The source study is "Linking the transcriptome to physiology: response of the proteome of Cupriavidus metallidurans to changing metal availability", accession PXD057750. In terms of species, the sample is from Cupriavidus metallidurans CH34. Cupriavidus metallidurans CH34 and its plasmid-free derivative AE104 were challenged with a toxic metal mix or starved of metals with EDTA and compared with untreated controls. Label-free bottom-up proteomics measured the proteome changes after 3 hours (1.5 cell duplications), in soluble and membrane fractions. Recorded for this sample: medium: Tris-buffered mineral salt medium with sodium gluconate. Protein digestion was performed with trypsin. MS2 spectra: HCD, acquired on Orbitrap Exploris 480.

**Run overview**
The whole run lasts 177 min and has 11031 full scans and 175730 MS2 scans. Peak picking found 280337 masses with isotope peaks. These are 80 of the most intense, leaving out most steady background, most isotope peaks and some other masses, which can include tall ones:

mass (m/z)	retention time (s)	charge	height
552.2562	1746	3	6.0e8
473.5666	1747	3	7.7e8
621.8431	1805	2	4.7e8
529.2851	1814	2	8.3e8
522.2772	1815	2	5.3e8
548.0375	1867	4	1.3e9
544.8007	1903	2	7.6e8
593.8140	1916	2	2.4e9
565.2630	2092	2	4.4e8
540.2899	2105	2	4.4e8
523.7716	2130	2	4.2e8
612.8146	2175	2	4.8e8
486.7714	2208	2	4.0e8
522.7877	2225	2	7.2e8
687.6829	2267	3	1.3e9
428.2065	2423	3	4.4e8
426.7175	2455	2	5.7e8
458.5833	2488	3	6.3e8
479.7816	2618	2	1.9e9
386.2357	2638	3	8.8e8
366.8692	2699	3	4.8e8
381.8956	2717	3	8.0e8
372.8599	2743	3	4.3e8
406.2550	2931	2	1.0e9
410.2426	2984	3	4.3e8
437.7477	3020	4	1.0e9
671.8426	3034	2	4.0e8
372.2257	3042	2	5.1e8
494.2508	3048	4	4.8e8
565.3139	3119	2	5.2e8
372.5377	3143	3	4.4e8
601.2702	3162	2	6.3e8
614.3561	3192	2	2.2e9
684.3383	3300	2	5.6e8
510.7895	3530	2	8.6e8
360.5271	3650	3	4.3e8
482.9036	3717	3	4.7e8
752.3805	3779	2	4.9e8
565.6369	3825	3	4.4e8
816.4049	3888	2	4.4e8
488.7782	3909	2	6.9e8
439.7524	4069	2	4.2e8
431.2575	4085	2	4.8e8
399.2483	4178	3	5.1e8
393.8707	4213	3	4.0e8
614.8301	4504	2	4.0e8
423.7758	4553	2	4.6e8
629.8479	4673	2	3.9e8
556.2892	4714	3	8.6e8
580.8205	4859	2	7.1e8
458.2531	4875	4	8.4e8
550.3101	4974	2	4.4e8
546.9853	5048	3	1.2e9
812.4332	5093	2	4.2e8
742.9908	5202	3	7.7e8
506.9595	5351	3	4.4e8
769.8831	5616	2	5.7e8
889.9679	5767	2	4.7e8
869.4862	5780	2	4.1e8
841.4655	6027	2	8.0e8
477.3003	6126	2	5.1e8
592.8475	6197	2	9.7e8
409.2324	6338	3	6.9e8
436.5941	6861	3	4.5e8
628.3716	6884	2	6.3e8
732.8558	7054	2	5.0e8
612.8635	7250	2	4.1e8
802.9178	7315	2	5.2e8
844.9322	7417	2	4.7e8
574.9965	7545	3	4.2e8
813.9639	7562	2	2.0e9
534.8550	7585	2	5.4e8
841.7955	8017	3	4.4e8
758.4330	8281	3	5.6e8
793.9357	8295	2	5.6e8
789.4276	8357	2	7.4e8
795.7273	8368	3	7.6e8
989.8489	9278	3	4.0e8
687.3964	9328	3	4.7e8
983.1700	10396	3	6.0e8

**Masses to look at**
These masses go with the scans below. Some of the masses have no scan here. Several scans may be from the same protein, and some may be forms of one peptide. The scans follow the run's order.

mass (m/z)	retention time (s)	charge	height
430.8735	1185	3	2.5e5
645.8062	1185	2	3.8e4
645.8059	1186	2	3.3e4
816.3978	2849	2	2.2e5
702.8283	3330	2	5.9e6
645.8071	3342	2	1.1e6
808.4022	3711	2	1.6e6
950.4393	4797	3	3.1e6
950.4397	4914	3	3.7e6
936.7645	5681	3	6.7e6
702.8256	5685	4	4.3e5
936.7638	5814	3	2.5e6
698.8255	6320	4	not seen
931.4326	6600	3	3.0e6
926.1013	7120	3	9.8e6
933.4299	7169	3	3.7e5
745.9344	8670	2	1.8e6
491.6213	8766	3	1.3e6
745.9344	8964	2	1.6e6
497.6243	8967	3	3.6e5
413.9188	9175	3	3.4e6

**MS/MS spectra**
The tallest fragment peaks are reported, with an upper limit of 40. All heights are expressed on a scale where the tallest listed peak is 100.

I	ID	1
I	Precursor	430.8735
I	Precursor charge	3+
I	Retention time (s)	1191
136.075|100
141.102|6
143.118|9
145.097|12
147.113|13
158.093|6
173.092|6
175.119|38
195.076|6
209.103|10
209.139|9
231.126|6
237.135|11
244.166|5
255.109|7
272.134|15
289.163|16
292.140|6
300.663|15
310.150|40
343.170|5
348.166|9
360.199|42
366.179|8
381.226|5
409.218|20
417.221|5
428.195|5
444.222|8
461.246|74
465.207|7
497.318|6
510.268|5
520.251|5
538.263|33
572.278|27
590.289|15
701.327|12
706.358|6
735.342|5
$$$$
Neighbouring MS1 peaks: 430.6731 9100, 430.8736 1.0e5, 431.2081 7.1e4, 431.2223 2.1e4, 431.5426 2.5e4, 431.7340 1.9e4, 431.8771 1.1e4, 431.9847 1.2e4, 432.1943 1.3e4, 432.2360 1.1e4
Ions assigned:
| m/z | ion |
|---|---|
| 175.119 | y1 |
| 289.163 | y2 |
| 360.199 | y3 |
| 461.246 | y4 |
| 231.126 | y4(2+) |
| 590.289 | y5 |
| 173.092 | b2 |
| 310.150 | b3 |
| 409.218 | b4 |
| 538.263 | b5 |
| 701.327 | b6 |
| 158.093 | y1-17 |
| 272.134 | y2-17 |
| 343.170 | y3-17 |
| 444.222 | y4-17 |
| 572.278 | y5-18 |
| 735.342 | y6-18 |
| 292.140 | b3-18 |
| 520.251 | b5-18 |
| 145.097 | a2 |
| 381.226 | a4 |
| 510.268 | a5 |
| 209.103 | internal-AH |
| 209.139 | internal-HV-28 |
| 237.135 | internal-HV |
| 348.166 | internal-HVE-18 |
| 366.179 | internal-HVE |
| 136.075 | immonium Y |
Suggested sequence: TAHVEYETANR - 99%

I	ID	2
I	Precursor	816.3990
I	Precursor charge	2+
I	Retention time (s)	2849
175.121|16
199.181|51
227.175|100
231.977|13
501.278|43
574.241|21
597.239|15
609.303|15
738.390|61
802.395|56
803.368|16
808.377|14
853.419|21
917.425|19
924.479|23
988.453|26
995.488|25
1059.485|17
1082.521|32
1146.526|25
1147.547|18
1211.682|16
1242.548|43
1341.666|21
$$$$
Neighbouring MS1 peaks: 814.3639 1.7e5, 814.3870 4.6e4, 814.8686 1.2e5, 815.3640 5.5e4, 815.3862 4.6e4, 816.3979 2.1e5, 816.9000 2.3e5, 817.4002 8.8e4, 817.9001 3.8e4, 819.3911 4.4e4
Ions assigned:
| m/z | ion |
|---|---|
| 175.121 | y1 |
| 501.278 | y4 |
| 802.395 | y7 |
| 917.425 | y8 |
| 988.453 | y9 |
| 1059.485 | y10 |
| 1146.526 | y11 |
| 227.175 | b2 |
| 738.390 | y7-64 |
| 853.419 | y8-64 |
| 995.488 | y10-64 |
| 1082.521 | y11-64 |
| 199.181 | a2 |
Suggested sequence: ILVC[Carbamidomethyl]SAADGPM[Oxidation]PQTR - 95%

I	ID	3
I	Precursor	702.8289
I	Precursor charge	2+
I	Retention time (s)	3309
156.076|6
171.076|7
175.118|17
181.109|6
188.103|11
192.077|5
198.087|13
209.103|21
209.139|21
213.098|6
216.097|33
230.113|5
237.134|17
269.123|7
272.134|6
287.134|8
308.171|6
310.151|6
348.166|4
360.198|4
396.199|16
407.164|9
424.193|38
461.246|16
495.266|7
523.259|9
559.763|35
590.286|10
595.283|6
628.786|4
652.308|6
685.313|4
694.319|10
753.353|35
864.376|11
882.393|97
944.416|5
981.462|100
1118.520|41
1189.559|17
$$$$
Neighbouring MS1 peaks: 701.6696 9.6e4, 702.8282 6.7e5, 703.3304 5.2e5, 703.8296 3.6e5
Against scan 1, the neutral mass is about 114.04 Da heavier. Recurring here: that scan's y1, y3, y4 and y5. Shifted by that mass: scan 1's b2 to 287.134 (b3 here), b3 to 424.193 (b4 here), b4 to 523.259 (b5 here), b5 to 652.308 (b6 here).
Ions assigned:
| m/z | ion |
|---|---|
| 175.118 | y1 |
| 360.198 | y3 |
| 461.246 | y4 |
| 590.286 | y5 |
| 753.353 | y6 |
| 882.393 | y7 |
| 981.462 | y8 |
| 1118.520 | y9 |
| 559.763 | y9(2+) |
| 1189.559 | y10 |
| 595.283 | y10(2+) |
| 216.097 | b2 |
| 287.134 | b3 |
| 424.193 | b4 |
| 523.259 | b5 |
| 652.308 | b6 |
| 944.416 | b8 |
| 272.134 | y2-17 |
| 864.376 | y7-18 |
| 198.087 | b2-18 |
| 269.123 | b3-18 |
| 407.164 | b4-17 |
| 188.103 | a2 |
| 396.199 | a4 |
| 495.266 | a5 |
| 694.319 | precursor-17(2+) |
| 181.109 | internal-AH-28 |
| 209.103 | internal-AH |
| 209.139 | internal-HV-28 |
| 237.134 | internal-HV |
| 308.171 | internal-AHV |
| 310.151 | internal-TAH |
Suggested sequence: NTAHVEYETANR - 99%

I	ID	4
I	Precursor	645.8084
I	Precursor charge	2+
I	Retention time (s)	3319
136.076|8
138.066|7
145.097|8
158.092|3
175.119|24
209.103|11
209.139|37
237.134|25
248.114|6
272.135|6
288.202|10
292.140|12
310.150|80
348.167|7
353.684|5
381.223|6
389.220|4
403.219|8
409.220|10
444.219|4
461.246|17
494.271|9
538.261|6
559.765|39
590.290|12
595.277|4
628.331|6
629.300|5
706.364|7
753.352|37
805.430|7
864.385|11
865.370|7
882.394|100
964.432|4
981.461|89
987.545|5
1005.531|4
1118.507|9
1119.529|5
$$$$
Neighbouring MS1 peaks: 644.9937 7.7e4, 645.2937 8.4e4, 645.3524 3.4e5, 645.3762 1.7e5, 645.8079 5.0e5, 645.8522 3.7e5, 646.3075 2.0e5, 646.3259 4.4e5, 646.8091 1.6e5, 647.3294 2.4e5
Same neutral mass as scan 1, at another charge, but 35 min later. Shared peaks include scan 1's b3, b4, b5, y1, y4 and y5.
Ions assigned:
| m/z | ion |
|---|---|
| 175.119 | y1 |
| 461.246 | y4 |
| 590.290 | y5 |
| 753.352 | y6 |
| 882.394 | y7 |
| 981.461 | y8 |
| 559.765 | y9(2+) |
| 595.277 | y10(2+) |
| 310.150 | b3 |
| 409.220 | b4 |
| 538.261 | b5 |
| 158.092 | y1-17 |
| 272.135 | y2-17 |
| 444.219 | y4-17 |
| 864.385 | y7-18 |
| 865.370 | y7-17 |
| 964.432 | y8-17 |
| 292.140 | b3-18 |
| 145.097 | a2 |
| 381.223 | a4 |
| 209.103 | internal-AH |
| 209.139 | internal-HV-28 |
| 237.134 | internal-HV |
| 136.076 | immonium Y |
Suggested sequence: TAHVEYETANR - 99%

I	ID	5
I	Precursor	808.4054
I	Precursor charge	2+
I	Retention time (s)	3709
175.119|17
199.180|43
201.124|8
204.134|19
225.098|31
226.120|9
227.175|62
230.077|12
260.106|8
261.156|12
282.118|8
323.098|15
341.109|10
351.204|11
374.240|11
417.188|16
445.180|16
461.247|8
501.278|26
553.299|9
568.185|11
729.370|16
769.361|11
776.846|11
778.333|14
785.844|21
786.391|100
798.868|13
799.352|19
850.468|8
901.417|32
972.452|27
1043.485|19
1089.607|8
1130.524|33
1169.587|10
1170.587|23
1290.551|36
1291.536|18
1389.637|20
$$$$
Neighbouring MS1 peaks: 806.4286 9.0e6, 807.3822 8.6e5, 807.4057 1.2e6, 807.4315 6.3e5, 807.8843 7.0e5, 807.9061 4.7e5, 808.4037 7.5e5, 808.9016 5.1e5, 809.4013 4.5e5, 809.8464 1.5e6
Against scan 2, this peptide measures about 15.99 Da lighter. Recurring here: that scan's b2, y1 and y4. Moved by the same mass: scan 2's y7 to 786.391, y8 to 901.417, y9 to 972.452, y10 to 1043.485, y11 to 1130.524.
Ions assigned:
| m/z | ion |
|---|---|
| 175.119 | y1 |
| 501.278 | y4 |
| 729.370 | y6 |
| 786.391 | y7 |
| 901.417 | y8 |
| 972.452 | y9 |
| 1043.485 | y10 |
| 1130.524 | y11 |
| 1290.551 | y12 |
| 227.175 | b2 |
| 769.361 | y7-17 |
| 199.180 | a2 |
| 226.120 | internal-PQ |
| 260.106 | internal-VC[Carbamidomethyl] |
Suggested sequence: ILVC[Carbamidomethyl]SAADGPMPQTR - 90%

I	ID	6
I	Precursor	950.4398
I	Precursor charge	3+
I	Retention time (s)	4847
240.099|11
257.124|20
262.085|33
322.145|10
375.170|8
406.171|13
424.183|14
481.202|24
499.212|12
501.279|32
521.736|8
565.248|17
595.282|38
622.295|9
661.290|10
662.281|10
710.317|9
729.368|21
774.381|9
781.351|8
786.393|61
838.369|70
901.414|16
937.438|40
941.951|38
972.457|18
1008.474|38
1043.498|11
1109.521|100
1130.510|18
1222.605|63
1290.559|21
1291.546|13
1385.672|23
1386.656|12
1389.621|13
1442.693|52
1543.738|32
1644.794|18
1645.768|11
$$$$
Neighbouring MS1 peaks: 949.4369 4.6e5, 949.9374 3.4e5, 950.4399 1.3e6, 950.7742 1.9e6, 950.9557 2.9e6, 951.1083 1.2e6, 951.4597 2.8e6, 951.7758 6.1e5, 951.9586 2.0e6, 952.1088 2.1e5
Ions assigned: no assignments
Suggested sequence: none found

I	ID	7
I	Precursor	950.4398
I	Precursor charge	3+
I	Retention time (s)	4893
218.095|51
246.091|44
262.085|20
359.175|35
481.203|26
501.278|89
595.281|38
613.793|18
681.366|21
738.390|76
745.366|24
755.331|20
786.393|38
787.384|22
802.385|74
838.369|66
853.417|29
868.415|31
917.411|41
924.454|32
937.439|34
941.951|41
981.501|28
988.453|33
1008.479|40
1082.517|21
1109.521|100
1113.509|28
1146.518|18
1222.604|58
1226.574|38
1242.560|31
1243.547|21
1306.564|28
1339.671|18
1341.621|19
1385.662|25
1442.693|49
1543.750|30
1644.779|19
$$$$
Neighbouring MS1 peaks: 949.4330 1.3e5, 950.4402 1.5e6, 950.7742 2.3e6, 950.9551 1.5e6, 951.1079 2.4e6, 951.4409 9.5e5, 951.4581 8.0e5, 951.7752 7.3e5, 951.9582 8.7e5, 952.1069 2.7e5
Ions assigned:
| m/z | ion |
|---|---|
| 501.278 | y4 |
| 745.366 | y6 |
| 802.385 | y7 |
| 917.411 | y8 |
| 988.453 | y9 |
| 1146.518 | y11 |
| 1306.564 | y12 |
| 1543.750 | b15 |
| 681.366 | y6-64 |
| 738.390 | y7-64 |
| 853.417 | y8-64 |
| 924.454 | y9-64 |
| 1082.517 | y11-64 |
| 1242.560 | y12-64 |
| 1341.621 | y13-64 |
Suggested sequence: [Carbamidomethyl]-NMITGAAQMDGAILVC[Carbamidomethyl]SAADGPM[Oxidation]PQTR - 40%

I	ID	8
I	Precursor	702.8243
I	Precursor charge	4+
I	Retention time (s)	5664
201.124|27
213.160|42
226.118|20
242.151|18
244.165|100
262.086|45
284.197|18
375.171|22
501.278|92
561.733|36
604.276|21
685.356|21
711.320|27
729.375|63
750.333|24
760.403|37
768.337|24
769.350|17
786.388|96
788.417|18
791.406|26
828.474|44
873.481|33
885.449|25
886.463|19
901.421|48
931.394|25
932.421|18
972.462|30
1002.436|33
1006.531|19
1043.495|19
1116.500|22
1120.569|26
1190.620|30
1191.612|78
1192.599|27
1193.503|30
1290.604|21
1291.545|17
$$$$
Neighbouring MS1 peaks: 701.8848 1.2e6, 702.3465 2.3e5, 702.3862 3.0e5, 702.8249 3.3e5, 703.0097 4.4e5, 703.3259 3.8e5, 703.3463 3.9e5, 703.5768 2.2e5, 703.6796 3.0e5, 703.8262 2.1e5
Relative to scan 5, this peptide measures about 1192.47 Da heavier. Recurring here: that scan's y4, y6, y7, y8, y9 and y10.
Ions assigned:
| m/z | ion |
|---|---|
| 501.278 | y4 |
| 729.375 | y6 |
| 786.388 | y7 |
| 901.421 | y8 |
| 972.462 | y9 |
| 1043.495 | y10 |
| 262.086 | b2 |
| 375.171 | b3 |
| 604.276 | b6 |
| 1193.503 | b12 |
| 242.151 | internal-GAI |
Suggested sequence: NM[Oxidation]ITGAAQM[Oxidation]DGAILVC[Carbamidomethyl]SAADGPMPQTR - 90%

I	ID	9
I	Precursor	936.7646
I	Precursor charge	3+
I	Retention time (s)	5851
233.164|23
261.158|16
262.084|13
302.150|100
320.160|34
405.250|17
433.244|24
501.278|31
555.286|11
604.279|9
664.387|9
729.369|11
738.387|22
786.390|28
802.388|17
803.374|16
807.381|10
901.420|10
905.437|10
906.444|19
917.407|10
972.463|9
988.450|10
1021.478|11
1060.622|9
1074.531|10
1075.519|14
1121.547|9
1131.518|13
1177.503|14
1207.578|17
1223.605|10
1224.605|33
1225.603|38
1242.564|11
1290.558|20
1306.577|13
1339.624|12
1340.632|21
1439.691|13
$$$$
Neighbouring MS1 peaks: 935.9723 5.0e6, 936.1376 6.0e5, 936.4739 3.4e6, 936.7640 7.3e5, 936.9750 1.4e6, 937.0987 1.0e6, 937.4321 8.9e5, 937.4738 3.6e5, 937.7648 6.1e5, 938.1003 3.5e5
The same neutral mass as scan 8, at another charge, but 3 min later. The peaks in common include that scan's b2, b6, y4, y6, y7, y8 and y9.
Ions assigned:
| m/z | ion |
|---|---|
| 501.278 | y4 |
| 729.369 | y6 |
| 786.390 | y7 |
| 901.420 | y8 |
| 972.463 | y9 |
| 1290.558 | y12 |
| 262.084 | b2 |
| 604.279 | b6 |
| 803.374 | b8 |
| 1306.577 | b13 |
Suggested sequence: NM[Oxidation]ITGAAQM[Oxidation]DGAILVC[Carbamidomethyl]SAADGPMPQTR - 90%

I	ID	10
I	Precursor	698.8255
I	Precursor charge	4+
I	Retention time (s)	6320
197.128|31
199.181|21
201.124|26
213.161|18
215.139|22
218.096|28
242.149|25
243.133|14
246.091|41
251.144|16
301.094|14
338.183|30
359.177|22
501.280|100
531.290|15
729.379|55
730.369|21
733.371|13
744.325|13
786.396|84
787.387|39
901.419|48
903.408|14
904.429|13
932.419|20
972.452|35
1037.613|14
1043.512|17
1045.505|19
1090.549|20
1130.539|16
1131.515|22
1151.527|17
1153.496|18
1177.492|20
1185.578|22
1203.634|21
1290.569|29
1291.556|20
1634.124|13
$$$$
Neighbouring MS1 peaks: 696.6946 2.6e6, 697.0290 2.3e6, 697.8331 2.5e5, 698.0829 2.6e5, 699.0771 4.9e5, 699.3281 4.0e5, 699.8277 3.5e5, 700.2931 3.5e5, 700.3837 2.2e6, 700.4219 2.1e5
Compared with scan 8, the neutral mass is about 16.00 Da lighter. The peaks in common include that scan's y4, y6, y7, y8, y9 and y10. Shifted by that mass: that scan's b2 to 246.091, b3 to 359.177, b12 to 1177.492.
Ions assigned:
| m/z | ion |
|---|---|
| 501.280 | y4 |
| 251.144 | y4(2+) |
| 729.379 | y6 |
| 786.396 | y7 |
| 901.419 | y8 |
| 972.452 | y9 |
| 1043.512 | y10 |
| 1130.539 | y11 |
| 246.091 | b2 |
| 359.177 | b3 |
| 787.387 | b8 |
| 1177.492 | b12 |
| 1290.569 | b13 |
| 218.096 | a2 |
| 197.128 | internal-IT-18 |
| 213.161 | internal-LV |
| 215.139 | internal-IT |
| 242.149 | internal-GAI |
Suggested sequence: NMITGAAQM[Oxidation]DGAILVC[Carbamidomethyl]SAADGPMPQTR - 90%

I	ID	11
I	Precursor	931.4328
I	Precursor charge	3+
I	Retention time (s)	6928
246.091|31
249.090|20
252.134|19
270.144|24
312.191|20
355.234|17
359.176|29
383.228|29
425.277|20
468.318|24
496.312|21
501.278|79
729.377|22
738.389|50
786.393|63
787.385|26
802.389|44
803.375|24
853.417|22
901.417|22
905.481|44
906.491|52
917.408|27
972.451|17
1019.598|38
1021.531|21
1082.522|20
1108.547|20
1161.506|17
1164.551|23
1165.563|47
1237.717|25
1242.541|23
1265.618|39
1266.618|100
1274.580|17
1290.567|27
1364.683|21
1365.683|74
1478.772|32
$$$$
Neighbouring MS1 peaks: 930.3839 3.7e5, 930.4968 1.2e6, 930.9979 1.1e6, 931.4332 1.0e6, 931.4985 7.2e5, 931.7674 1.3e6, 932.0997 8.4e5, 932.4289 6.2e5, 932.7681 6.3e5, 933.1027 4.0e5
Same neutral mass as scan 10, at another charge, but 10 min later. Recurring here: scan 10's b3, b8, b13, y4, y6, y7, y8 and y9.
Ions assigned:
| m/z | ion |
|---|---|
| 501.278 | y4 |
| 729.377 | y6 |
| 786.393 | y7 |
| 901.417 | y8 |
| 972.451 | y9 |
| 246.091 | b2 |
| 359.176 | b3 |
| 787.385 | b8 |
| 1290.567 | b13 |
| 355.234 | internal-GAIL |
Suggested sequence: NMITGAAQM[Oxidation]DGAILVC[Carbamidomethyl]SAADGPMPQTR - 85%
Likely interfering peptide: APTLLVTGSNGQVGFELR/2 at m/z 930.01, with b3 270.144, b4 383.228, b5 496.312, y8 905.481

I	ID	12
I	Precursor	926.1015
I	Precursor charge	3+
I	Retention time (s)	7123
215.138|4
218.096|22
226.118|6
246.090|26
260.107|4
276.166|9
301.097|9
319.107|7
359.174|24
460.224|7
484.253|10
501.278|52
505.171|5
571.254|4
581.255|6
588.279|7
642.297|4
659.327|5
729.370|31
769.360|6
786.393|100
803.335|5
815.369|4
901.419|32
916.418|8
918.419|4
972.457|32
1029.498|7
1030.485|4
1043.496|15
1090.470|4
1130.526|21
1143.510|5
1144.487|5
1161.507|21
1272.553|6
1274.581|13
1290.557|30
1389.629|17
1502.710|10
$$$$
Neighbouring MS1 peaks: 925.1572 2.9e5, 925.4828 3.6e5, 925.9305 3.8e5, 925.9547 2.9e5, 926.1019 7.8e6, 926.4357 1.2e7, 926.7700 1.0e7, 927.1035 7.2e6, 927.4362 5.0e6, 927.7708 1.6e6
Relative to scan 10, the neutral mass is about 15.99 Da lighter. Shared peaks include scan 10's b3, y4, y6, y7, y8, y9, y10 and y11. Shifted by that mass: that scan's b12 to 1161.507, b13 to 1274.581.
Ions assigned:
| m/z | ion |
|---|---|
| 276.166 | y2 |
| 501.278 | y4 |
| 729.370 | y6 |
| 786.393 | y7 |
| 901.419 | y8 |
| 972.457 | y9 |
| 1043.496 | y10 |
| 1130.526 | y11 |
| 1290.557 | y12 |
| 1389.629 | y13 |
| 1502.710 | y14 |
| 246.090 | b2 |
| 359.174 | b3 |
| 460.224 | b4 |
| 588.279 | b6 |
| 918.419 | b9 |
| 1090.470 | b11 |
| 1161.507 | b12 |
| 1274.581 | b13 |
| 484.253 | y4-17 |
| 1272.553 | y12-18 |
| 571.254 | b6-17 |
| 642.297 | b7-17 |
| 769.360 | b8-18 |
| 1144.487 | b12-17 |
| 218.096 | a2 |
| 215.138 | internal-IT |
| 226.118 | internal-PQ |
| 260.107 | internal-QM |
| 301.097 | internal-C[Carbamidomethyl]SA-18 |
| 319.107 | internal-C[Carbamidomethyl]SA |
Suggested sequence: NMITGAAQMDGAILVC[Carbamidomethyl]SAADGPMPQTR - 99%

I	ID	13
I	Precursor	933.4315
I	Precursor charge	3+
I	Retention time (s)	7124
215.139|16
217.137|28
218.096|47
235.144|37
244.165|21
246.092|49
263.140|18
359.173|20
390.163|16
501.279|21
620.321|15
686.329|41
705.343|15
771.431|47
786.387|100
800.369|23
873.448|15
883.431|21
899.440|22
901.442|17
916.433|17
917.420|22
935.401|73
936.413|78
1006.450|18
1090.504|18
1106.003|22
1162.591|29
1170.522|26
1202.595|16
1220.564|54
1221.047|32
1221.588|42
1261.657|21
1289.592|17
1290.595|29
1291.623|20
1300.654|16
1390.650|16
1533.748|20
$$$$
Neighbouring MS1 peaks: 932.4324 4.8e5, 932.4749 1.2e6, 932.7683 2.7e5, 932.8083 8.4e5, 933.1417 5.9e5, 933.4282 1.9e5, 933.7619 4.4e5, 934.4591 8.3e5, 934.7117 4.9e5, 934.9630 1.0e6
Ions assigned: no assignments
Suggested sequence: none found

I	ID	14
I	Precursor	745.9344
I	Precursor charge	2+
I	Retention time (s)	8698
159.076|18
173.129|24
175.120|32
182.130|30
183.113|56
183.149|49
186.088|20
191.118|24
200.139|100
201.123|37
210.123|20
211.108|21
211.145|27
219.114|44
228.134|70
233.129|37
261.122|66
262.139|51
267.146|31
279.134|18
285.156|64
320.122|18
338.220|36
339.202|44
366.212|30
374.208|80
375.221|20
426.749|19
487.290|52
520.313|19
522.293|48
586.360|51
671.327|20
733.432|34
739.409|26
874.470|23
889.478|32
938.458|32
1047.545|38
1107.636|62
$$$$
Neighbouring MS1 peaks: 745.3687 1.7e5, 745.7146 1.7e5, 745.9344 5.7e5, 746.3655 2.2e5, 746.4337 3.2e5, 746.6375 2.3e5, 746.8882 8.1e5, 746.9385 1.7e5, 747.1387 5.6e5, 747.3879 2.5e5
Ions assigned:
| m/z | ion |
|---|---|
| 262.139 | y2 |
| 375.221 | y3 |
| 522.293 | y4 |
| 1107.636 | y9 |
| 228.134 | b2 |
| 285.156 | b3 |
| 210.123 | b2-18 |
| 211.108 | b2-17 |
| 267.146 | b3-18 |
| 366.212 | b4-18 |
| 739.409 | b7-18 |
| 200.139 | a2 |
| 374.208 | internal-PYI |
| 487.290 | internal-PYII |
| 586.360 | internal-PYIIV |
Suggested sequence: QVGVPYIIVFLN[Deamidated]K - 95%

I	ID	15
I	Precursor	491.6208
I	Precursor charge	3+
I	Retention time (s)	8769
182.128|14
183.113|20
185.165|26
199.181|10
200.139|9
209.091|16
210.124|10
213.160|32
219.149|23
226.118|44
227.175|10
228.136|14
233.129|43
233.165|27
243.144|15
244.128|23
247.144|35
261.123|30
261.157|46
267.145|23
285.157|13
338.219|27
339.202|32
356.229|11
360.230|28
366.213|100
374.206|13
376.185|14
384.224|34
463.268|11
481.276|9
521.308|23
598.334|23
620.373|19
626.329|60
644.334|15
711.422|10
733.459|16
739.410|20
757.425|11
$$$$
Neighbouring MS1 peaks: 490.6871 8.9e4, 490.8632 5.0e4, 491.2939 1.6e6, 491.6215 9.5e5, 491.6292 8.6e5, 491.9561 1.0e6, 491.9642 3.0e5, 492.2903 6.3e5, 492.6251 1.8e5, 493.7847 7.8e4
Ions assigned:
| m/z | ion |
|---|---|
| 261.157 | y2 |
| 521.308 | y4 |
| 620.373 | y5 |
| 733.459 | y6 |
| 243.144 | y2-18 |
| 244.128 | y2-17 |
| 356.229 | y3-18 |
| 183.113 | a2 |
Suggested sequence: [Gln->pyro-Glu]-QVGVPYIIVFLNK - 90%

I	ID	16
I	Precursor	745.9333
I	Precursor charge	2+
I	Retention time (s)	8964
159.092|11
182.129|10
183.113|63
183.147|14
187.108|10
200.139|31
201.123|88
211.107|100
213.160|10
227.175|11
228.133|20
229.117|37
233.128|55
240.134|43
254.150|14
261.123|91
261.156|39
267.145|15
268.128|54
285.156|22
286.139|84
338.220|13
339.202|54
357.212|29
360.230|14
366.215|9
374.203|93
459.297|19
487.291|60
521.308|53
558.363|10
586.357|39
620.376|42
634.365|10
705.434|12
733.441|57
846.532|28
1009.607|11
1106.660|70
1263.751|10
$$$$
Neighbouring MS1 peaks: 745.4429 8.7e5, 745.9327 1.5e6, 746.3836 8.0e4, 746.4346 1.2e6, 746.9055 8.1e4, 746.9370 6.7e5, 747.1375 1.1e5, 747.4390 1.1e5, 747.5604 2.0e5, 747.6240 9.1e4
Compared with scan 15, this peptide measures about 18.01 Da heavier. Recurring here: that scan's y2, y4 and y5.
Ions assigned:
| m/z | ion |
|---|---|
| 261.156 | y2 |
| 521.308 | y4 |
| 620.376 | y5 |
| 1009.607 | y8 |
| 1106.660 | y9 |
| 229.117 | b2 |
| 286.139 | b3 |
| 357.212 | y3-17 |
| 211.107 | b2-18 |
| 268.128 | b3-18 |
| 201.123 | a2 |
| 200.139 | internal-LN-28 |
| 213.160 | internal-IV |
| 227.175 | internal-II |
| 228.133 | internal-LN |
| 233.128 | internal-PY-28 |
| 254.150 | internal-GVP |
| 261.123 | internal-PY |
| 360.230 | internal-IVF |
| 487.291 | internal-PYII |
| 586.357 | internal-PYIIV |
Suggested sequence: Q[Deamidated]VGVPYIIVFLNK - 98%

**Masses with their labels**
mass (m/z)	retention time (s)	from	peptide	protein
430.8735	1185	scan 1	TAHVEYETANR	tuf1
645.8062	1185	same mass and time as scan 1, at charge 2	TAHVEYETANR	tuf1
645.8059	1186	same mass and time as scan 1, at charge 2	TAHVEYETANR	tuf1
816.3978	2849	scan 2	ILVC[Carbamidomethyl]SAADGPM[Oxidation]PQTR	tuf1
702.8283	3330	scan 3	NTAHVEYETANR	tuf1
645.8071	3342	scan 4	TAHVEYETANR	tuf1
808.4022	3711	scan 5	ILVC[Carbamidomethyl]SAADGPMPQTR	tuf1
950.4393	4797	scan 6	unassigned	-
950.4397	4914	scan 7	[Carbamidomethyl]-NMITGAAQMDGAILVC[Carbamidomethyl]SAADGPM[Oxidation]PQTR (only a guess)	tuf1, if the peptide is right
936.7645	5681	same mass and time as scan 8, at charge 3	NM[Oxidation]ITGAAQM[Oxidation]DGAILVC[Carbamidomethyl]SAADGPMPQTR	tuf1
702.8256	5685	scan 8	NM[Oxidation]ITGAAQM[Oxidation]DGAILVC[Carbamidomethyl]SAADGPMPQTR	tuf1
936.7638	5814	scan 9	NM[Oxidation]ITGAAQM[Oxidation]DGAILVC[Carbamidomethyl]SAADGPMPQTR	tuf1
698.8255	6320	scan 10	NMITGAAQM[Oxidation]DGAILVC[Carbamidomethyl]SAADGPMPQTR	tuf1
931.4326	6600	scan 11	NMITGAAQM[Oxidation]DGAILVC[Carbamidomethyl]SAADGPMPQTR	tuf1
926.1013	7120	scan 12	NMITGAAQMDGAILVC[Carbamidomethyl]SAADGPMPQTR	tuf1
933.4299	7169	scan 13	unassigned	-
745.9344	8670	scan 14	QVGVPYIIVFLN[Deamidated]K	tuf1
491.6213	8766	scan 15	[Gln->pyro-Glu]-QVGVPYIIVFLNK	tuf1
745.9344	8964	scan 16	Q[Deamidated]VGVPYIIVFLNK	tuf1
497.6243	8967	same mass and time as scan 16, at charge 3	Q[Deamidated]VGVPYIIVFLNK	tuf1
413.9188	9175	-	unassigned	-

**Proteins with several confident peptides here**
- Scans 1, 2, 3, 4, 5, 8, 9, 10, 11, 12, 14, 15 and 16: 5 peptides of Elongation factor Tu (tuf1, Q1LI13). These scans cover residues 64-75, 91-117 and 125-137 of its 396 residues. Scan 7 may belong here too.